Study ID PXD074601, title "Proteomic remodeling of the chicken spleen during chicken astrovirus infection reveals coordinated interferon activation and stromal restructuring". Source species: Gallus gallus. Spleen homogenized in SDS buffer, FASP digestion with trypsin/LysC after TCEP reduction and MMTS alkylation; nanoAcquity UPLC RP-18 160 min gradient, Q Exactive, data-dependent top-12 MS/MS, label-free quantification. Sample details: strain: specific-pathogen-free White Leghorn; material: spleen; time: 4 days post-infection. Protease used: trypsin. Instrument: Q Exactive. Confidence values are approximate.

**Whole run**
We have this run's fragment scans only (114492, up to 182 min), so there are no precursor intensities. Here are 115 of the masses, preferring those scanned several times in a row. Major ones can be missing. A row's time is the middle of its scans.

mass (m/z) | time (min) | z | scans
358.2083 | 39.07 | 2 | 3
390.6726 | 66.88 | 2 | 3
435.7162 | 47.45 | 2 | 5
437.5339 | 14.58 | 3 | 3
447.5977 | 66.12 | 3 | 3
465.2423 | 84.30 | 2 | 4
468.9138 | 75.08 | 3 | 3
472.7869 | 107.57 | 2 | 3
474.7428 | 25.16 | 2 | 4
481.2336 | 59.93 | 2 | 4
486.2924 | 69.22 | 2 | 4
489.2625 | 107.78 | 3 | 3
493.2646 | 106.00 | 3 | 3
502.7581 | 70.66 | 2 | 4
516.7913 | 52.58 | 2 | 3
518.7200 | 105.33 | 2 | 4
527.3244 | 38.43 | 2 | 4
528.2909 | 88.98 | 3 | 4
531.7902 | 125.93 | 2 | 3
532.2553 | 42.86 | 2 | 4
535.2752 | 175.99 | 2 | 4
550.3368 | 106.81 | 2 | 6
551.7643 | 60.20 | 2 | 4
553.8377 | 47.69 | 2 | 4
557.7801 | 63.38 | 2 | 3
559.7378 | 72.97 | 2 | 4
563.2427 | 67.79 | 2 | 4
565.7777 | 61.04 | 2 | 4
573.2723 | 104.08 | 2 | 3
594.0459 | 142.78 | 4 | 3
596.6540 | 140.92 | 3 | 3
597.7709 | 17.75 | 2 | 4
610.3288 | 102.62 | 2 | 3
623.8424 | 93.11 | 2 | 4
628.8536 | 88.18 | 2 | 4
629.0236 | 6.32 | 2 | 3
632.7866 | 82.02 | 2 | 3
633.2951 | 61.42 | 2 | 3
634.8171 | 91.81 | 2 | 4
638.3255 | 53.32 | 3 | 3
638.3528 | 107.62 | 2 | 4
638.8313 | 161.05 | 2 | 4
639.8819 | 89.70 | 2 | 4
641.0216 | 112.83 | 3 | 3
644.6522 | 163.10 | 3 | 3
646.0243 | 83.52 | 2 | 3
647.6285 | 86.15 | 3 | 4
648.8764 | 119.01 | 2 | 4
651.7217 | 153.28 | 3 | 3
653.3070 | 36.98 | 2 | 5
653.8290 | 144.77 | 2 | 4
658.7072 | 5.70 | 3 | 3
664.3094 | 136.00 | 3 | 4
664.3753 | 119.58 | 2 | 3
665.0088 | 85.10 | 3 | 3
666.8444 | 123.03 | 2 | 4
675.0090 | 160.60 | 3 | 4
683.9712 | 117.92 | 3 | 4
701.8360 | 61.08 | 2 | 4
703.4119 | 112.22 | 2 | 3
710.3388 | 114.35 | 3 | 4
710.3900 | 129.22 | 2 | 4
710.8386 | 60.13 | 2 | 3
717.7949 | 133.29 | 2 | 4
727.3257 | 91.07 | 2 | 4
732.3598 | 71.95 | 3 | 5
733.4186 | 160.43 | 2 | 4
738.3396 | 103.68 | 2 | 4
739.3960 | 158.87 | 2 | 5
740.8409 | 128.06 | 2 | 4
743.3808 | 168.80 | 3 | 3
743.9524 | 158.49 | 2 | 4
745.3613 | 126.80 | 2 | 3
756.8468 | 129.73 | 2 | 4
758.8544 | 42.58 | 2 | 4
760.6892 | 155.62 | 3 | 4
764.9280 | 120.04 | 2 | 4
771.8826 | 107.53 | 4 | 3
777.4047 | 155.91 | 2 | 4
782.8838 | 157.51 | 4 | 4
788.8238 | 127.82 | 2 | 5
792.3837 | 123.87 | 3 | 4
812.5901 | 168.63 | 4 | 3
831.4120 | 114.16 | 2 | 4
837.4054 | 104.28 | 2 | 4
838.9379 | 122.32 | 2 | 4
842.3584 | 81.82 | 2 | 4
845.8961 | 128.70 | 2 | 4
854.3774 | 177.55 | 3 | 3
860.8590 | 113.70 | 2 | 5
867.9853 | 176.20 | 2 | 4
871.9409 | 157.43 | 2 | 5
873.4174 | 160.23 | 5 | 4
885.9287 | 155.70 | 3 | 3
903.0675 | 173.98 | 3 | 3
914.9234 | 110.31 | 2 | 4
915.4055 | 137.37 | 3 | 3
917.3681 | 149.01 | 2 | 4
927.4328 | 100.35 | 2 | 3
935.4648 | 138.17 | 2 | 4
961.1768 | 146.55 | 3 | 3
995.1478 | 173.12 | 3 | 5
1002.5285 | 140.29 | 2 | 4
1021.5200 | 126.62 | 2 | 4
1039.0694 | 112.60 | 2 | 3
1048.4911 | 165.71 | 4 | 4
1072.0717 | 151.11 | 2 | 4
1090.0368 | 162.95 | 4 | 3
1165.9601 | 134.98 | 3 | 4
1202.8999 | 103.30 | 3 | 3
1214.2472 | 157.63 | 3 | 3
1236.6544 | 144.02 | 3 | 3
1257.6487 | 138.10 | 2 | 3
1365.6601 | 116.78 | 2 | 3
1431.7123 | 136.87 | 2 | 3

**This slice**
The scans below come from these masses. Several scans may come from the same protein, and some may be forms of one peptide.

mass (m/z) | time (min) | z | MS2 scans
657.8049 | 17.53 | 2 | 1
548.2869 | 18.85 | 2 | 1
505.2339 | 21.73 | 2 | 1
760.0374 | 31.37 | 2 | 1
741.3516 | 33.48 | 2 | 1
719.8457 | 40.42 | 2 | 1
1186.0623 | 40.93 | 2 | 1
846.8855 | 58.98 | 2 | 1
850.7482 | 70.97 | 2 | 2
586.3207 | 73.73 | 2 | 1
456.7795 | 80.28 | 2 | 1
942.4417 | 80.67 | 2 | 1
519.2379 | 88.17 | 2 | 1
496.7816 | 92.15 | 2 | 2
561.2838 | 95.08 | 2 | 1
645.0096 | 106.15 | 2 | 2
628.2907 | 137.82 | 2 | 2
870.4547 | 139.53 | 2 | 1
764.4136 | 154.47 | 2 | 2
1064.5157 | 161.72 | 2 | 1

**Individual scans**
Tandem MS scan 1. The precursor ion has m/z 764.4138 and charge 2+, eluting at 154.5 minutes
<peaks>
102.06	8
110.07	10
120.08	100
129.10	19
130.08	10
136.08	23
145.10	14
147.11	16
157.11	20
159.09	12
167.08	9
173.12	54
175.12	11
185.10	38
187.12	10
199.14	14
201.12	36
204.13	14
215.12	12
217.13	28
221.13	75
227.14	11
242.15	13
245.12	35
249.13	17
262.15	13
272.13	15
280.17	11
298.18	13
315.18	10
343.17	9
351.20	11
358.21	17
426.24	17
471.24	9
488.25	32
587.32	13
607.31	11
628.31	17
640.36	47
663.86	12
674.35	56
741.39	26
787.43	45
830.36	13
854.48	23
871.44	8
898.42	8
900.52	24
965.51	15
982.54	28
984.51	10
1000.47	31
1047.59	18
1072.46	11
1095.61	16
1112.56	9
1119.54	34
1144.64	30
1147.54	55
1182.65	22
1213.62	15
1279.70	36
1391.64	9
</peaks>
Fragment annotation:
- immonium F, 120.08
- immonium Y, 136.08
- y1, 147.11
- y2, 204.13
- a2, 221.13
- int IQ, 242.15
- b2, 249.13
- int PSI-H2O, 280.17
- int PSI, 298.18
- y3, 351.20
- int PSIQ, 426.24
- y5, 628.31
- y11 2+, 640.36
- b6, 674.35
- y6, 741.39
- b7, 787.43
- y7, 854.48
- b8, 900.52
- y8-NH3, 965.51
- y8, 982.54
- y9, 1095.61
- y10, 1182.65
- y11, 1279.70
Candidate: TFPSIQILNYFGK [0.99]

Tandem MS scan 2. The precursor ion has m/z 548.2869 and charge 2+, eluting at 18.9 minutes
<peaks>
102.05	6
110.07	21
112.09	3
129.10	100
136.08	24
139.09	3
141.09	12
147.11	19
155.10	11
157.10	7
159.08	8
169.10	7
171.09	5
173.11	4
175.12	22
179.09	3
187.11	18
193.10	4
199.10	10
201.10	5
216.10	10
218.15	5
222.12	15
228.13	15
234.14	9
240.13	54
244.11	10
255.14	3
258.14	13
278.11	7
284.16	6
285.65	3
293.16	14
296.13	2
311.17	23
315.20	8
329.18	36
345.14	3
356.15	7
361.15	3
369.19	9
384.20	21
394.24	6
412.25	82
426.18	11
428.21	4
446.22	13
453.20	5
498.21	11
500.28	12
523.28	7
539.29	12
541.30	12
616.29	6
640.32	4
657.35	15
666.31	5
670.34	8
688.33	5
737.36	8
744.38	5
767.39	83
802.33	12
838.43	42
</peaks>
Fragment annotation:
- a1, 102.05
- y1, 147.11
- int AP, 169.10
- y2, 218.15
- b2-H2O, 240.13
- b2, 258.14
- b3-H2O, 311.17
- y3, 315.20
- b3, 329.18
- int PEE, 356.15
- y7 2+, 384.20
- y4-H2O, 394.24
- y4, 412.25
- int PEEP, 453.20
- prec-H2O 2+, 539.29
- y5, 541.30
- b6-H2O, 666.31
- y6, 670.34
- y7, 767.39
- y8, 838.43
Candidate: EKAPEEPPAK [0.99]

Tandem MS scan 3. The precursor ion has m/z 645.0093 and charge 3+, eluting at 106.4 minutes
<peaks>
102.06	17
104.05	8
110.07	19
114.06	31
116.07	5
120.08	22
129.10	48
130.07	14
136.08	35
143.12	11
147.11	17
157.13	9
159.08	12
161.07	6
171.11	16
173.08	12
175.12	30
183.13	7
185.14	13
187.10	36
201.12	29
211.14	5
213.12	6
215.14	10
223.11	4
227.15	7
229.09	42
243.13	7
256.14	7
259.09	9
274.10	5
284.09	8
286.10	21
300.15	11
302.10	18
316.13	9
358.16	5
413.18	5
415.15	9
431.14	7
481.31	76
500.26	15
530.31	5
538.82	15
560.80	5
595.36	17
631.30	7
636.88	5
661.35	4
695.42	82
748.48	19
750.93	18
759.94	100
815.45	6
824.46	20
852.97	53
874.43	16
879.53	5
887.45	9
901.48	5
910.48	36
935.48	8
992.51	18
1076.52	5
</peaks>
Fragment annotation:
- immonium E, 102.06
- immonium H, 110.07
- b1, 114.06
- y1, 175.12
- int PL, 211.14
- int EE, 259.09
- int DGE-H2O, 284.09
- b3, 286.10
- int DGE, 302.10
- int EEV, 358.16
- b4, 415.15
- int DGEE, 431.14
- y8 2+, 481.31
- y9-NH3 2+, 530.31
- y9 2+, 538.82
- y10 2+, 595.36
- y11-H2O 2+, 636.88
- y12 2+, 695.42
- y6, 748.48
- y13-H2O 2+, 750.93
- y13 2+, 759.94
- y14-H2O 2+, 815.45
- y14 2+, 824.46
- y15 2+, 852.97
- y16-H2O 2+, 901.48
- y16 2+, 910.48
Candidate: [Acetyl]-ADGEEVTLDGRPLHLLR [0.99]

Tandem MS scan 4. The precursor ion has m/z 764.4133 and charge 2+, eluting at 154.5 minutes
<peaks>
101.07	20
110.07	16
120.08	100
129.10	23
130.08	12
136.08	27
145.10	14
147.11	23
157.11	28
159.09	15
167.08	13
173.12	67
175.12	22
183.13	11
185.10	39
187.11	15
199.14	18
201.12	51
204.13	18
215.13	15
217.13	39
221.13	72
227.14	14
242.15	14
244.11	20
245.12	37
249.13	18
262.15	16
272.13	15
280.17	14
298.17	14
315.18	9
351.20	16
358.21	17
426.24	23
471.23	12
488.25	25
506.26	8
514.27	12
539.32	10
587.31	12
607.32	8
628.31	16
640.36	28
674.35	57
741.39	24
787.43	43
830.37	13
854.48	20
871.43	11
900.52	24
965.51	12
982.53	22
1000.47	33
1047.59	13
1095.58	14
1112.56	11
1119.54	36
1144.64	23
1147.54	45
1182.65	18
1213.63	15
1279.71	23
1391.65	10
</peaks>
Same precursor as scan 1 and at about the same time. Recurring here: scan 1's y3, y5, y6, y7, y8, y10, y11 and y11 2+.
Fragment annotation:
- immonium Q, 101.07
- immonium F, 120.08
- y1-NH3, 130.08
- immonium Y, 136.08
- y1, 147.11
- y2-NH3, 187.11
- y2, 204.13
- a2, 221.13
- y3, 351.20
- int PSIQ, 426.24
- y4, 514.27
- int PSIQI, 539.32
- y5, 628.31
- y11 2+, 640.36
- b6, 674.35
- y6, 741.39
- b7, 787.43
- y7, 854.48
- b8, 900.52
- y8-NH3, 965.51
- y8, 982.53
- y10, 1182.65
- y11, 1279.71
Candidate: TFPSIQILNYFGK [0.99]

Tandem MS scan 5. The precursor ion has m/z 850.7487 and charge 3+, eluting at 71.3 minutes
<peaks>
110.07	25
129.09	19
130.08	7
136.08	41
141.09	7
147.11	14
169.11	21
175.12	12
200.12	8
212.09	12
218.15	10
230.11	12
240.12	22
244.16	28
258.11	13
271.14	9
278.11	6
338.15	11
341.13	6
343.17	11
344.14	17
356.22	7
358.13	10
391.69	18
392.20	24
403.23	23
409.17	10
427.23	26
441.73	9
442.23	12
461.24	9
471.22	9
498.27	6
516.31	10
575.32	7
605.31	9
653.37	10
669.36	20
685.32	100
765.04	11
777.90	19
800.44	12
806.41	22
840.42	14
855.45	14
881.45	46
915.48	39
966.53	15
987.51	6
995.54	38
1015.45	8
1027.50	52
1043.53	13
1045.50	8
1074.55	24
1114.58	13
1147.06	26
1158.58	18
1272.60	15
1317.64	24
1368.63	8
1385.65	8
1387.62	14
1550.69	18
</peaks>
Fragment annotation:
- y1-NH3, 130.08
- a2, 230.11
- b2, 258.11
- b4-NH3, 409.17
- y6, 669.36
- y22 3+, 765.04
- y14 2+, 777.90
- y15 2+, 806.41
- y8, 881.45
- y19 2+, 1027.50
- b20-H2O 2+, 1045.50
- y22 2+, 1147.06
Candidate: QEPAAPMDVGPPPERPPDPEAQPK [0.90]

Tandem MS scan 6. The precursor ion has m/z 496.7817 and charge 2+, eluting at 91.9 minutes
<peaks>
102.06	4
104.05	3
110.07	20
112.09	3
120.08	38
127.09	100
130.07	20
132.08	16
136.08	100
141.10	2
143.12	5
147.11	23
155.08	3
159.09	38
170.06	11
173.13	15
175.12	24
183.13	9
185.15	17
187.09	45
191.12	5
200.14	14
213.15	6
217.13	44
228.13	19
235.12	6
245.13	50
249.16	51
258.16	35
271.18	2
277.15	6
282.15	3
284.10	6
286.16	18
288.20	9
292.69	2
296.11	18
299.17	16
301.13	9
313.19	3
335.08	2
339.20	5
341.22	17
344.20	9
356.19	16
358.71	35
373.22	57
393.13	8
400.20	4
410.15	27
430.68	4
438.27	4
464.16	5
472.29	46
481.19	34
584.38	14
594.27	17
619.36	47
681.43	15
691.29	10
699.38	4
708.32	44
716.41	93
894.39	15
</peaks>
Fragment annotation:
- immonium R-NH3, 112.09
- immonium F, 120.08
- immonium Y, 136.08
- y1, 175.12
- int PF-CO, 217.13
- y4-NH3 2+, 228.13
- int PF, 245.13
- a2, 249.16
- b2, 277.15
- int PFV, 344.20
- y6 2+, 358.71
- y3, 373.22
- y4, 472.29
- y5, 619.36
- b6-H2O, 699.38
- y6, 716.41
Candidate: YLPFVPTR [0.80]; alternatively anything else [0.20]
Another precursor seems to contribute: VWNLANC[Methylthio]K (2+, m/z 497.23): y1 147.11, b2 286.16, y2 296.11, b3 400.20, y3 410.15, y4 481.19, y5 594.27, y6 708.32, y7 894.39

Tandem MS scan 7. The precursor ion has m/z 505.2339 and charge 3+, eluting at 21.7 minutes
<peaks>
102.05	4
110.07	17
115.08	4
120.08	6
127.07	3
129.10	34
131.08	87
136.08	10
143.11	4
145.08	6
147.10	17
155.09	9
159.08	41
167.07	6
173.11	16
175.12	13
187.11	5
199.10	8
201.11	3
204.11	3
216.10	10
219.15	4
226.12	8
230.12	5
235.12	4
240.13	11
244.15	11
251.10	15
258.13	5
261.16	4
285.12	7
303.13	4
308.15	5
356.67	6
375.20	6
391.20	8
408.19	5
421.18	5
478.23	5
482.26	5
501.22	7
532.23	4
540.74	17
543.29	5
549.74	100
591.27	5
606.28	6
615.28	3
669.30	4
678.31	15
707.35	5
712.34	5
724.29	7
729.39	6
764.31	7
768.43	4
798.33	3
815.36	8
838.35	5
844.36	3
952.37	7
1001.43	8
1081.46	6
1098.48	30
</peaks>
Fragment annotation:
- immonium E, 102.05
- immonium H, 110.07
- y2 2+, 131.08
- b2, 159.08
- b3, 216.10
- y2, 261.16
- b4-H2O, 285.12
- b4, 303.13
- y3, 375.20
- y7 2+, 408.19
- int PGEH, 421.18
- y9 2+, 501.22
- y10-H2O 2+, 540.74
- y10 2+, 549.74
- y5, 591.27
- y11 2+, 606.28
- y13-H2O 2+, 669.30
- y6, 678.31
- y7, 815.36
- y9, 1001.43
- y10-NH3, 1081.46
- y10, 1098.48
Candidate: SAGSIPGEHSTDNNK [0.99]

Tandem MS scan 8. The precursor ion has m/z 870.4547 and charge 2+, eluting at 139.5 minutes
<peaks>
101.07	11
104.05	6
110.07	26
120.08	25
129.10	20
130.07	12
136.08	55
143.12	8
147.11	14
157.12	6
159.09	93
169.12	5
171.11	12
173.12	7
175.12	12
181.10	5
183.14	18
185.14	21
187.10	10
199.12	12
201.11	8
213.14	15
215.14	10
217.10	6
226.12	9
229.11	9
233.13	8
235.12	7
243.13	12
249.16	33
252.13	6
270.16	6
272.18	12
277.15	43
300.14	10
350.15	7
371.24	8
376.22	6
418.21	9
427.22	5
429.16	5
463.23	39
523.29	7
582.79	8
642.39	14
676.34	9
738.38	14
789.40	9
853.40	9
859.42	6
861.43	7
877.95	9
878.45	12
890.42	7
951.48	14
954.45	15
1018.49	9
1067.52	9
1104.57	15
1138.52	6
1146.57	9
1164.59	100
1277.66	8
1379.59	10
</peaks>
Fragment annotation:
- immonium Q, 101.07
- immonium F, 120.08
- immonium Y, 136.08
- y1, 147.11
- immonium W, 159.09
- a2, 249.16
- b2, 277.15
- y3, 376.22
- int PLTD, 427.22
- b3, 463.23
- y4, 523.29
- y10 2+, 582.79
- y6, 738.38
- y7, 853.40
- y8, 954.45
- y10-H2O, 1146.57
- y10, 1164.59
- y11, 1277.66
Candidate: IYWLPLTDSQFTQK [0.99]

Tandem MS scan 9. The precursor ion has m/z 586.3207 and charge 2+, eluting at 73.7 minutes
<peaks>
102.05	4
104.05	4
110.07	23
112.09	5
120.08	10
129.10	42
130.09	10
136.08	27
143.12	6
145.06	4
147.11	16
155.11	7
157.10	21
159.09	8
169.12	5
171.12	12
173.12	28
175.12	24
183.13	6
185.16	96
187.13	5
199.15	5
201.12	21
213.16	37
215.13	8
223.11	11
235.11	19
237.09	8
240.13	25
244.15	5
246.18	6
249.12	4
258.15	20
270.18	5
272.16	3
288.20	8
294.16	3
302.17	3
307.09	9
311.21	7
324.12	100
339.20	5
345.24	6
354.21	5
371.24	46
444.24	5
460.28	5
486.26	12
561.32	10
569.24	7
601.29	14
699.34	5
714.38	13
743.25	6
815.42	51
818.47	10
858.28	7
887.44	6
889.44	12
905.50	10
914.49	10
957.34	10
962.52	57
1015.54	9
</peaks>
Fragment annotation:
- immonium R-NH3, 112.09
- a2, 129.10
- y1, 175.12
- b3-H2O, 240.13
- b3, 258.15
- int TVT, 302.17
- b4-H2O, 339.20
- y3-NH3, 354.21
- y3, 371.24
- y4, 486.26
- y5, 601.29
- y6, 714.38
- y7, 815.42
- y8, 914.49
- y9, 1015.54
Candidate: GVTVTIDDPVR [0.99]

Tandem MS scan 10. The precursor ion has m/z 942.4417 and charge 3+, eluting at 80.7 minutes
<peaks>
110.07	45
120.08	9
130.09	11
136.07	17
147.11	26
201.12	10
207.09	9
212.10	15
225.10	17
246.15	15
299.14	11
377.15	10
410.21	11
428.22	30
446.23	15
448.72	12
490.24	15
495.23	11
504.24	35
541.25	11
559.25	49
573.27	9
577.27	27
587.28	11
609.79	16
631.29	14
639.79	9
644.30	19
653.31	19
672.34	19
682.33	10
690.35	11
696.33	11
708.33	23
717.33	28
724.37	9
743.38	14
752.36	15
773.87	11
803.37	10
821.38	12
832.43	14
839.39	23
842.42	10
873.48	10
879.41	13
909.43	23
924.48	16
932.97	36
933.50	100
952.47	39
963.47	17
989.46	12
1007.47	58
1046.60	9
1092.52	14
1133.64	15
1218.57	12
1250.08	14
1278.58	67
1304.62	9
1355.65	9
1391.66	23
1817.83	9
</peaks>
Fragment annotation:
- immonium H, 110.07
- immonium F, 120.08
- y1-NH3, 130.09
- y1, 147.11
- b2-H2O, 207.09
- b4 2+, 212.10
- b2, 225.10
- int PNS, 299.14
- int QIGE, 428.22
- b9-H2O 2+, 495.23
- b9 2+, 504.24
- b11 2+, 609.79
- b6, 631.29
- y11 2+, 639.79
- b12-H2O 2+, 644.30
- b12 2+, 653.31
- int PHATFQ, 682.33
- y12 2+, 696.33
- b13-H2O 2+, 708.33
- b13 2+, 717.33
- b14 2+, 773.87
- y7, 832.43
- b8, 879.41
- y16 2+, 909.43
- y8, 963.47
- b9-H2O, 989.46
- b9, 1007.47
- y9, 1092.52
- b11, 1218.57
- y22 2+, 1250.08
- y11, 1278.58
- y12, 1391.66
- y16, 1817.83
Candidate: HSTPHATFQPNSQIGEEMSHNSFIK isolated at M+1 [0.99]

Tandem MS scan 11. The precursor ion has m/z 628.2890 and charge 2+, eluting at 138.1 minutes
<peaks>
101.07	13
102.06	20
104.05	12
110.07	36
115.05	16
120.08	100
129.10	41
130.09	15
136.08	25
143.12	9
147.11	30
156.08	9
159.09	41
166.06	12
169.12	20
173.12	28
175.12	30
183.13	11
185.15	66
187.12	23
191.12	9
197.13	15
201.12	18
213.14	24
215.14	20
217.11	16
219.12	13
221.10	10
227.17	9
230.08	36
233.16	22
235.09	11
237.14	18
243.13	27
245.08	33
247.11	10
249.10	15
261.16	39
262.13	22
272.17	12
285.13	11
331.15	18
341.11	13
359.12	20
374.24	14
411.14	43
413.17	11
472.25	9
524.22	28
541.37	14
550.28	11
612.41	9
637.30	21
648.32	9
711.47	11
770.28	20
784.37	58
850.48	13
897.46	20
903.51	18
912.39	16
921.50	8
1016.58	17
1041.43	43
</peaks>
Fragment annotation:
- immonium E, 102.06
- b2, 115.05
- immonium F, 120.08
- y1-H2O, 129.10
- y1-NH3, 130.09
- y1, 147.11
- b3, 230.08
- b4-H2O, 341.11
- b4, 359.12
- int IFI, 374.24
- y3, 411.14
- y4, 524.22
- y5, 637.30
- y6, 784.37
- y7, 897.46
Candidate: GGDEIFILC[Methylthio]DK [0.50]; alternatively GGDEIFLLC[Methylthio]DK [0.50]

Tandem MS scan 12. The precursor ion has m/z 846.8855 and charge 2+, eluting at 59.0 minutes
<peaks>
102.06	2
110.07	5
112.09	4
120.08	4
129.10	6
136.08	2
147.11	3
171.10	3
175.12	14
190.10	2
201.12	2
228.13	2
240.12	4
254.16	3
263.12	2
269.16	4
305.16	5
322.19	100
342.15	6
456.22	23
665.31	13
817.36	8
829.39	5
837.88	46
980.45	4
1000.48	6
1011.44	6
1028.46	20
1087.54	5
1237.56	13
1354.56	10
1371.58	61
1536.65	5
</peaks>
Fragment annotation:
- immonium E, 102.06
- immonium R-NH3, 112.09
- immonium F, 120.08
- y1, 175.12
- b2, 254.16
- y2-NH3, 305.16
- y2, 322.19
- b4, 456.22
- y5, 665.31
- prec-H2O 2+, 837.88
- y8, 980.45
- b9-NH3, 1011.44
- b9, 1028.46
- y10, 1237.56
- b12-NH3, 1354.56
- b12, 1371.58
- y13, 1536.65
Candidate: RPSDQEVSEPMDFR [0.99]

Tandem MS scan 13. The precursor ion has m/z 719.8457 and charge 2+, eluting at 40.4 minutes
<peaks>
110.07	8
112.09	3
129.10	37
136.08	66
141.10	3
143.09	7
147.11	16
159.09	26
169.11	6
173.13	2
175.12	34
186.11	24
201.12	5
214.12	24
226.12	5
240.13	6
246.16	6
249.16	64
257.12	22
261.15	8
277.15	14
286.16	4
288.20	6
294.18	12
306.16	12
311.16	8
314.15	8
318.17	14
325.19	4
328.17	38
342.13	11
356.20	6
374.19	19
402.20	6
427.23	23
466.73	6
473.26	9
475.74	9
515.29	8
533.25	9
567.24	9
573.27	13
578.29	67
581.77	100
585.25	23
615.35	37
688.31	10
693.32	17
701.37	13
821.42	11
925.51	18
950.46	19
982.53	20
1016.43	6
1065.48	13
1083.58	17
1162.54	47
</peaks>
Fragment annotation:
- y1-H2O, 129.10
- immonium Y, 136.08
- y1, 147.11
- a2, 249.16
- b2, 277.15
- y3, 318.17
- int PDE, 342.13
- b3-H2O, 356.20
- y8-H2O 2+, 466.73
- y8 2+, 475.74
- y9 2+, 533.25
- y5, 578.29
- y10 2+, 581.77
- int PDEKD, 585.25
- y6, 693.32
- y7, 821.42
- y8, 950.46
- y9, 1065.48
- y10, 1162.54
Candidate: YLPDEKDPYGNK [0.99]

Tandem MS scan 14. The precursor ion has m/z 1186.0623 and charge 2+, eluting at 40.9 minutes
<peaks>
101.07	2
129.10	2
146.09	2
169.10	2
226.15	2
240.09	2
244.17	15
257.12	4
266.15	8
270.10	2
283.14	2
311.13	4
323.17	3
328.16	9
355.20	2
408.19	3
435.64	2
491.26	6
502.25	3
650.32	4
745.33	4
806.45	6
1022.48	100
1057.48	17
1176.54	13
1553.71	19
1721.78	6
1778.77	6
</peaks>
Fragment annotation:
- a1, 101.07
- y1-H2O, 129.10
- int AP, 169.10
- y2-H2O, 226.15
- y2, 244.17
- b2, 257.12
- int APP, 266.15
- b3-NH3, 311.13
- int PPAG, 323.17
- b3, 328.16
- y3-H2O, 355.20
- b4-NH3, 408.19
- int PPAGPA, 491.26
- y4, 502.25
- b7, 650.32
- y23 2+, 1022.48
- y11, 1057.48
- y17, 1553.71
Candidate: QQAPPAGPAPSSGPAPSGAGGEEEPK [0.90]

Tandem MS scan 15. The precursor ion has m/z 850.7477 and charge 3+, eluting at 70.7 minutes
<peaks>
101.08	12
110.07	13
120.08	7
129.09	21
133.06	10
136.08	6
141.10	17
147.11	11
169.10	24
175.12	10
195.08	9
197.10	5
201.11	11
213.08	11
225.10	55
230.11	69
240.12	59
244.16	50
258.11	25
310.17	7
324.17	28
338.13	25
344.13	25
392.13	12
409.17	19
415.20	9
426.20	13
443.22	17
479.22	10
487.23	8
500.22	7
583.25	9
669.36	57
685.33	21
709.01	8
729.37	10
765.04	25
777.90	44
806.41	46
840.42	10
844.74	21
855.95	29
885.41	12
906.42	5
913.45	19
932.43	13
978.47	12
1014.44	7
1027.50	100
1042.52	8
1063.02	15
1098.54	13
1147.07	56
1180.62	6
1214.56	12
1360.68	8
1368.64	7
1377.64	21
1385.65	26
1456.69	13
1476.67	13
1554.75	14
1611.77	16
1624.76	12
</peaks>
The same precursor as scan 5. Recurring here: scan 5's b2, y6, y14 2+, y15 2+, y19 2+, y22 2+ and y22 3+.
Fragment annotation:
- int PA-CO, 141.10
- y1, 147.11
- int PA, 169.10
- a2, 230.11
- y2, 244.16
- b2, 258.11
- b3-NH3, 338.13
- int PMD, 344.13
- b4-NH3, 409.17
- b4, 426.20
- b5-H2O, 479.22
- int PMDVG, 500.22
- int PAAPMD, 583.25
- y6, 669.36
- y13 2+, 729.37
- y22 3+, 765.04
- y14 2+, 777.90
- y15 2+, 806.41
- prec-H2O 3+, 844.74
- y16 2+, 855.95
- y17 2+, 913.45
- b18-H2O 2+, 932.43
- y19 2+, 1027.50
- y20 2+, 1063.02
- y21 2+, 1098.54
- y22 2+, 1147.07
- y12, 1360.68
- b15-H2O, 1554.75
Candidate: QEPAAPMDVGPPPERPPDPEAQPK [0.99]

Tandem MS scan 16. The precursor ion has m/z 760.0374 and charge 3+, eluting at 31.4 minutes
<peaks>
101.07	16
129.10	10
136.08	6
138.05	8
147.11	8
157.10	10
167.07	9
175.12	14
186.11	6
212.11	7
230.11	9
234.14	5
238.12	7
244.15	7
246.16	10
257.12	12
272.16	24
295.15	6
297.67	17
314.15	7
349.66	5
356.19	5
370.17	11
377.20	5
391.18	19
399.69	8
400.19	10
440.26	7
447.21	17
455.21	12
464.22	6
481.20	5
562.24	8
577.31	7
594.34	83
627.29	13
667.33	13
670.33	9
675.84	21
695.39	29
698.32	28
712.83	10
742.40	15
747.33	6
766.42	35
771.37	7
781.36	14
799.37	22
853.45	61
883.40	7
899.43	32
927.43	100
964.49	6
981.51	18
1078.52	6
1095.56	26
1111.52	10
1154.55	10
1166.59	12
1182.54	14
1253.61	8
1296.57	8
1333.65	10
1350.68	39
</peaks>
Fragment annotation:
- immonium Q, 101.07
- y1, 175.12
- int TQ, 230.11
- b5 2+, 257.12
- y6 2+, 297.67
- int PSAN, 370.17
- b9-H2O 2+, 391.18
- b9 2+, 400.19
- y4, 440.26
- b10-H2O 2+, 455.21
- b10 2+, 464.22
- y6-NH3, 577.31
- y6, 594.34
- b7, 627.29
- y14-NH3 2+, 667.33
- a8, 670.33
- y14 2+, 675.84
- y7, 695.39
- b8, 698.32
- b15 2+, 712.83
- b16-H2O 2+, 747.33
- y8, 766.42
- b9-H2O, 781.36
- b9, 799.37
- y9, 853.45
- a10, 899.43
- b10, 927.43
- y10-NH3, 964.49
- y10, 981.51
- y11-NH3, 1078.52
- y11, 1095.56
- b12, 1111.52
- y12, 1166.59
- b13, 1182.54
- y14-NH3, 1333.65
- y14, 1350.68
Candidate: DRPSGGGATQPSANQSATPGPAPR isolated at M+1 [0.99]

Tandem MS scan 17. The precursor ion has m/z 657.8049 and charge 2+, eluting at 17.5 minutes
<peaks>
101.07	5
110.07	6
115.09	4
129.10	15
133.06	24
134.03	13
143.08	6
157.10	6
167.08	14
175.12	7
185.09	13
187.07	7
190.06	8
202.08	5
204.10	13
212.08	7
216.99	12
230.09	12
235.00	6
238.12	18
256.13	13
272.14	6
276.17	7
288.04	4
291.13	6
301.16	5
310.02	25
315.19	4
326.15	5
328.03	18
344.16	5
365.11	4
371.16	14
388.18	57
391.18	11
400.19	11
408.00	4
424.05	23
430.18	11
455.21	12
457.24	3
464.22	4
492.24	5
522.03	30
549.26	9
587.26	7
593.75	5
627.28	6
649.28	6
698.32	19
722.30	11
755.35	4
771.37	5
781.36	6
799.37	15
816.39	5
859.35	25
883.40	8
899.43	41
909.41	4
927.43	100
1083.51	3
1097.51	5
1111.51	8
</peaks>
Fragment annotation:
- immonium Q, 101.07
- y1, 133.06
- int PS-CO, 157.10
- int PS-H2O, 167.08
- int PS, 185.09
- y2-NH3, 187.07
- int SGG, 202.08
- y2, 204.10
- int PSA-H2O, 238.12
- int PSA, 256.13
- b2, 272.14
- y3, 291.13
- y4-NH3, 371.16
- y4, 388.18
- b9-H2O 2+, 391.18
- b9 2+, 400.19
- b10-H2O 2+, 455.21
- b10 2+, 464.22
- b7, 627.28
- prec-NH3 2+, 649.28
- b8, 698.32
- b9-H2O, 781.36
- b9, 799.37
- a10, 899.43
- b10-H2O, 909.41
- b10, 927.43
- b12, 1111.51
Candidate: DRPSGGGATQPSAN [0.99]

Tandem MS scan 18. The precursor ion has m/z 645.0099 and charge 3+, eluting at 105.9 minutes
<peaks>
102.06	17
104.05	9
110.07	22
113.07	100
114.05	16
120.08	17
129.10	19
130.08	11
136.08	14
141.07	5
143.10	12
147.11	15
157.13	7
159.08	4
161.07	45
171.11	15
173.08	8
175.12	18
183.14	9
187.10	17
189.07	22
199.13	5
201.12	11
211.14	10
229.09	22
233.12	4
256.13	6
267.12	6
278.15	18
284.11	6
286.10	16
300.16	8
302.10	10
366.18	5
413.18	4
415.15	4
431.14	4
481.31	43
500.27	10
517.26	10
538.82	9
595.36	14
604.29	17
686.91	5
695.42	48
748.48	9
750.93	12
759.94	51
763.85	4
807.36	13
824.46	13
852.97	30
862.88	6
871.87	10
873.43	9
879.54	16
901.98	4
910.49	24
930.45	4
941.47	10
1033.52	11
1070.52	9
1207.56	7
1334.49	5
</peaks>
Same precursor as scan 3. The peaks in common include scan 3's y8 2+, y9 2+, y10 2+, y12 2+, y13 2+, y14 2+, y15 2+ and y16 2+.
Fragment annotation:
- immonium E, 102.06
- immonium H, 110.07
- y1, 175.12
- b2, 229.09
- b3, 286.10
- int DGE, 302.10
- b4, 415.15
- int DGEE, 431.14
- y8 2+, 481.31
- y9 2+, 538.82
- y10 2+, 595.36
- y12-NH3 2+, 686.91
- y12 2+, 695.42
- y6, 748.48
- y13-H2O 2+, 750.93
- y13 2+, 759.94
- y14 2+, 824.46
- y15 2+, 852.97
- y16 2+, 910.49
Candidate: [Acetyl]-ADGEEVTLDGRPLHLLR [0.99]

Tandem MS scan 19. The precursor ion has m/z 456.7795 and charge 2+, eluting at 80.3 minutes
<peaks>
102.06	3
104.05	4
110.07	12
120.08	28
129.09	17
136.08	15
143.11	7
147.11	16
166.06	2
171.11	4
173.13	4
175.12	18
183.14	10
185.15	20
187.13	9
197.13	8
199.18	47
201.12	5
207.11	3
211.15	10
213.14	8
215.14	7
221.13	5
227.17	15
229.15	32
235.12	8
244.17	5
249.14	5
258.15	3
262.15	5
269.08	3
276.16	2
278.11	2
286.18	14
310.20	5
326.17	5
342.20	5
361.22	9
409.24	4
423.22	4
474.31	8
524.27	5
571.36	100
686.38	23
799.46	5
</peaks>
Fragment annotation:
- y1, 175.12
- a2, 199.18
- b2, 227.17
- y2, 262.15
- y5 2+, 286.18
- int LDP, 326.17
- b3, 342.20
- y3, 361.22
- y4, 474.31
- y5, 571.36
- y6, 686.38
- y7, 799.46
Candidate: LLDPLVSR [0.99]

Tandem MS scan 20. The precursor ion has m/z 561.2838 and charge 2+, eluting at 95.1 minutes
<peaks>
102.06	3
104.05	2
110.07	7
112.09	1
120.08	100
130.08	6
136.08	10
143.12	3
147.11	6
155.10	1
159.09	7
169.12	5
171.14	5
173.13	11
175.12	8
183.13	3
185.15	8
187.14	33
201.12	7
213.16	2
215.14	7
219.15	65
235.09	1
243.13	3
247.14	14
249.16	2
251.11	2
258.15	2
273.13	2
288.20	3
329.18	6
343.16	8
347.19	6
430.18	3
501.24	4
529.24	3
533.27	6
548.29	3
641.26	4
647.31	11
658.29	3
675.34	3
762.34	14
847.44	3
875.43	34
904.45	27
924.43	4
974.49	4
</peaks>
Fragment annotation:
- immonium E, 102.06
- immonium F, 120.08
- immonium W, 159.09
- int VL, 213.16
- a2, 219.15
- b2, 247.14
- y3-H2O, 329.18
- int LDN, 343.16
- y3, 347.19
- int LDNW, 529.24
- y4, 533.27
- y5, 647.31
- y6, 762.34
- y7, 875.43
- y8, 974.49
Candidate: FVLDNWEAK [0.99]

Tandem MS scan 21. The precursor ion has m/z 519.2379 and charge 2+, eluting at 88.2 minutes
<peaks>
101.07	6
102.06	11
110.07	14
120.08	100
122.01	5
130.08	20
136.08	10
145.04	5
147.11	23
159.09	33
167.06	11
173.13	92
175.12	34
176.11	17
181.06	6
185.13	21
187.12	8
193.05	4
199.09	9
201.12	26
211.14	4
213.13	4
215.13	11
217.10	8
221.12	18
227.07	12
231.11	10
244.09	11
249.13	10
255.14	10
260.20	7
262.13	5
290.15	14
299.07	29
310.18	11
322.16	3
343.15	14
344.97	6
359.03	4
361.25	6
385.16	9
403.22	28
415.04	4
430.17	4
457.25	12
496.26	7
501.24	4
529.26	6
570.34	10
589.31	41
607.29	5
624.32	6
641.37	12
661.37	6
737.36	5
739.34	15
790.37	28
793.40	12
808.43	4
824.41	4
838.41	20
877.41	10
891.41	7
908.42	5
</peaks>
Fragment annotation:
- a1, 102.06
- immonium F, 120.08
- immonium W, 159.09
- y1, 175.12
- b2-H2O, 227.07
- y2, 290.15
- y4, 589.31
- y6, 793.40
- y7, 908.42
Candidate: EDGFWIDR [0.99]

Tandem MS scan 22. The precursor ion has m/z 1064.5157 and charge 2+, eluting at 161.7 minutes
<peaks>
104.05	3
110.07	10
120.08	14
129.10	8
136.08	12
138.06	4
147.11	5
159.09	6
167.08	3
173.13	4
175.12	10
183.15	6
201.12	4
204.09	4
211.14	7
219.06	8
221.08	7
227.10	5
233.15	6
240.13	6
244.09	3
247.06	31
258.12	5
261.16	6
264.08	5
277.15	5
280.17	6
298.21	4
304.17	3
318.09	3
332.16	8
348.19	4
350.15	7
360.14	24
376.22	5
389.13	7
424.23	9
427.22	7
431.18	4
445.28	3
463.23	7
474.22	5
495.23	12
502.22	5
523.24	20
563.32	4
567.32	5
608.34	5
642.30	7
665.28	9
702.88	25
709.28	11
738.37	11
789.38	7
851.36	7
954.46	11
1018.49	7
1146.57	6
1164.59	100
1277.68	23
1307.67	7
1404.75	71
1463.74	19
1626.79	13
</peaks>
Relative to scan 8, the neutral mass is about 388.12 Da heavier. Shared peaks include that scan's y1, y3, y6, y8, y10 and y11. Shifted by that mass: scan 8's b2 to 665.28 (b6 here), b3 to 851.36 (b7 here).
Fragment annotation:
- immonium F, 120.08
- y1-H2O, 129.10
- immonium Y, 136.08
- y1, 147.11
- immonium W, 159.09
- b3, 240.13
- int APC[Methylthio], 318.09
- int PC[Methylthio]I, 360.14
- y3, 376.22
- b4, 389.13
- int PLTD, 427.22
- int APC[Methylthio]I, 431.18
- int IYW, 463.23
- a5, 474.22
- b5, 502.22
- b6, 665.28
- int PC[Methylthio]IYW, 709.28
- y6, 738.37
- b7, 851.36
- y8, 954.46
- y10-H2O, 1146.57
- y10, 1164.59
- y11, 1277.68
- y12, 1463.74
- y13, 1626.79
Candidate: AAPC[Methylthio]IYWLPLTDSQFTQK [0.99]

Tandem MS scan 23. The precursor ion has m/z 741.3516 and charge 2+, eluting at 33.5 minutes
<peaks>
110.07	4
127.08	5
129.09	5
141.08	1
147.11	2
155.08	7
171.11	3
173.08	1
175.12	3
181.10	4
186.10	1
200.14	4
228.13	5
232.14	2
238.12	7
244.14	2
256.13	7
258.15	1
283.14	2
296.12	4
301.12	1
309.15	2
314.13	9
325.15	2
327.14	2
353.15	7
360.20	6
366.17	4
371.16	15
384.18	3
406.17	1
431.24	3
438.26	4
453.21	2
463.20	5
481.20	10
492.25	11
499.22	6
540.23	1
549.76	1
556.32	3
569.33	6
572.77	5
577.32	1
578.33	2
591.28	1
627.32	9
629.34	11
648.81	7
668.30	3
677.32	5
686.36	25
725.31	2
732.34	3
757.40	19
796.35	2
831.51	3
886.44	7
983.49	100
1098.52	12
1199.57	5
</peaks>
Fragment annotation:
- y1, 175.12
- y2, 232.14
- int GPT-H2O, 238.12
- int GPT, 256.13
- b4, 283.14
- int PTD-H2O, 296.12
- int PTD, 314.13
- y4, 360.20
- b5-H2O, 366.17
- int GPTD, 371.16
- b5, 384.18
- y5, 431.24
- b6-H2O, 481.20
- y11 2+, 492.25
- b6, 499.22
- int PTDPE, 540.23
- y12 2+, 549.76
- y13-H2O 2+, 591.28
- y7, 629.34
- y14 2+, 648.81
- y15 2+, 677.32
- y8, 686.36
- b8, 725.31
- prec-H2O 2+, 732.34
- y9, 757.40
- b9, 796.35
- y10, 886.44
- y11, 983.49
- y12, 1098.52
- y13, 1199.57
Candidate: GAGPTDPEAGPTAGAGR [0.99]

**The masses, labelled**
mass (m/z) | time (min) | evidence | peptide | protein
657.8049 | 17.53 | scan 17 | DRPSGGGATQPSAN | ACIN1
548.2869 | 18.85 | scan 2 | EKAPEEPPAK | ACIN1
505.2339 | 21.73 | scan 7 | SAGSIPGEHSTDNNK | REL
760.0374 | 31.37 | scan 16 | DRPSGGGATQPSANQSATPGPAPR isolated at M+1 | ACIN1
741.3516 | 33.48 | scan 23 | GAGPTDPEAGPTAGAGR | ACIN1
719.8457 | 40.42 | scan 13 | YLPDEKDPYGNK | REL
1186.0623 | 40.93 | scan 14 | QQAPPAGPAPSSGPAPSGAGGEEEPK | ACIN1
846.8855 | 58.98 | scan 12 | RPSDQEVSEPMDFR | REL
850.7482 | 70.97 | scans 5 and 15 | QEPAAPMDVGPPPERPPDPEAQPK | ACIN1
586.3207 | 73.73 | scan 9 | GVTVTIDDPVR | ACIN1
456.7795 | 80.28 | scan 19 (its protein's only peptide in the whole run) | LLDPLVSR | TRAPPC5 (rests on one peptide)
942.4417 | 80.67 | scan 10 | HSTPHATFQPNSQIGEEMSHNSFIK isolated at M+1 | ACIN1
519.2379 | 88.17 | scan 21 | EDGFWIDR | ACIN1
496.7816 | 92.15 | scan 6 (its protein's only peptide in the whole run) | YLPFVPTR (uncertain) | FMOD, if the peptide is right (rests on one peptide)
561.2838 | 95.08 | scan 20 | FVLDNWEAK | REL
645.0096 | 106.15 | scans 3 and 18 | [Acetyl]-ADGEEVTLDGRPLHLLR | ACIN1
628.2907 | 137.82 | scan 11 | GGDEIFILC[Methylthio]DK (I or L uncertain) | REL (or a close relative)
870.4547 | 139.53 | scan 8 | IYWLPLTDSQFTQK | ACIN1
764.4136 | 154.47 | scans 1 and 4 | TFPSIQILNYFGK | REL
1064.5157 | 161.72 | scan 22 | AAPC[Methylthio]IYWLPLTDSQFTQK | ACIN1

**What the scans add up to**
- Scans 1, 4, 7, 11, 12, 13 and 20: 6 peptides of Proto-oncogene c-Rel (REL, P16236). These scans cover residues 30-57, 199-209, 219-227 and 264-289 of its 598 residues. 1 of the peptides could also come from a close relative.
- Scans 2, 3, 5, 8, 9, 10, 14, 15, 16, 17, 18, 21, 22 and 23: 12 peptides of Apoptotic chromatin condensation inducer 1 (ACIN1, A0A8V0XM45). These scans cover residues 2-18, 56-80, 413-436, 447-463, 580-605, 616-626, 668-675, 863-872, 883-900 and 941-964 of its 983 residues.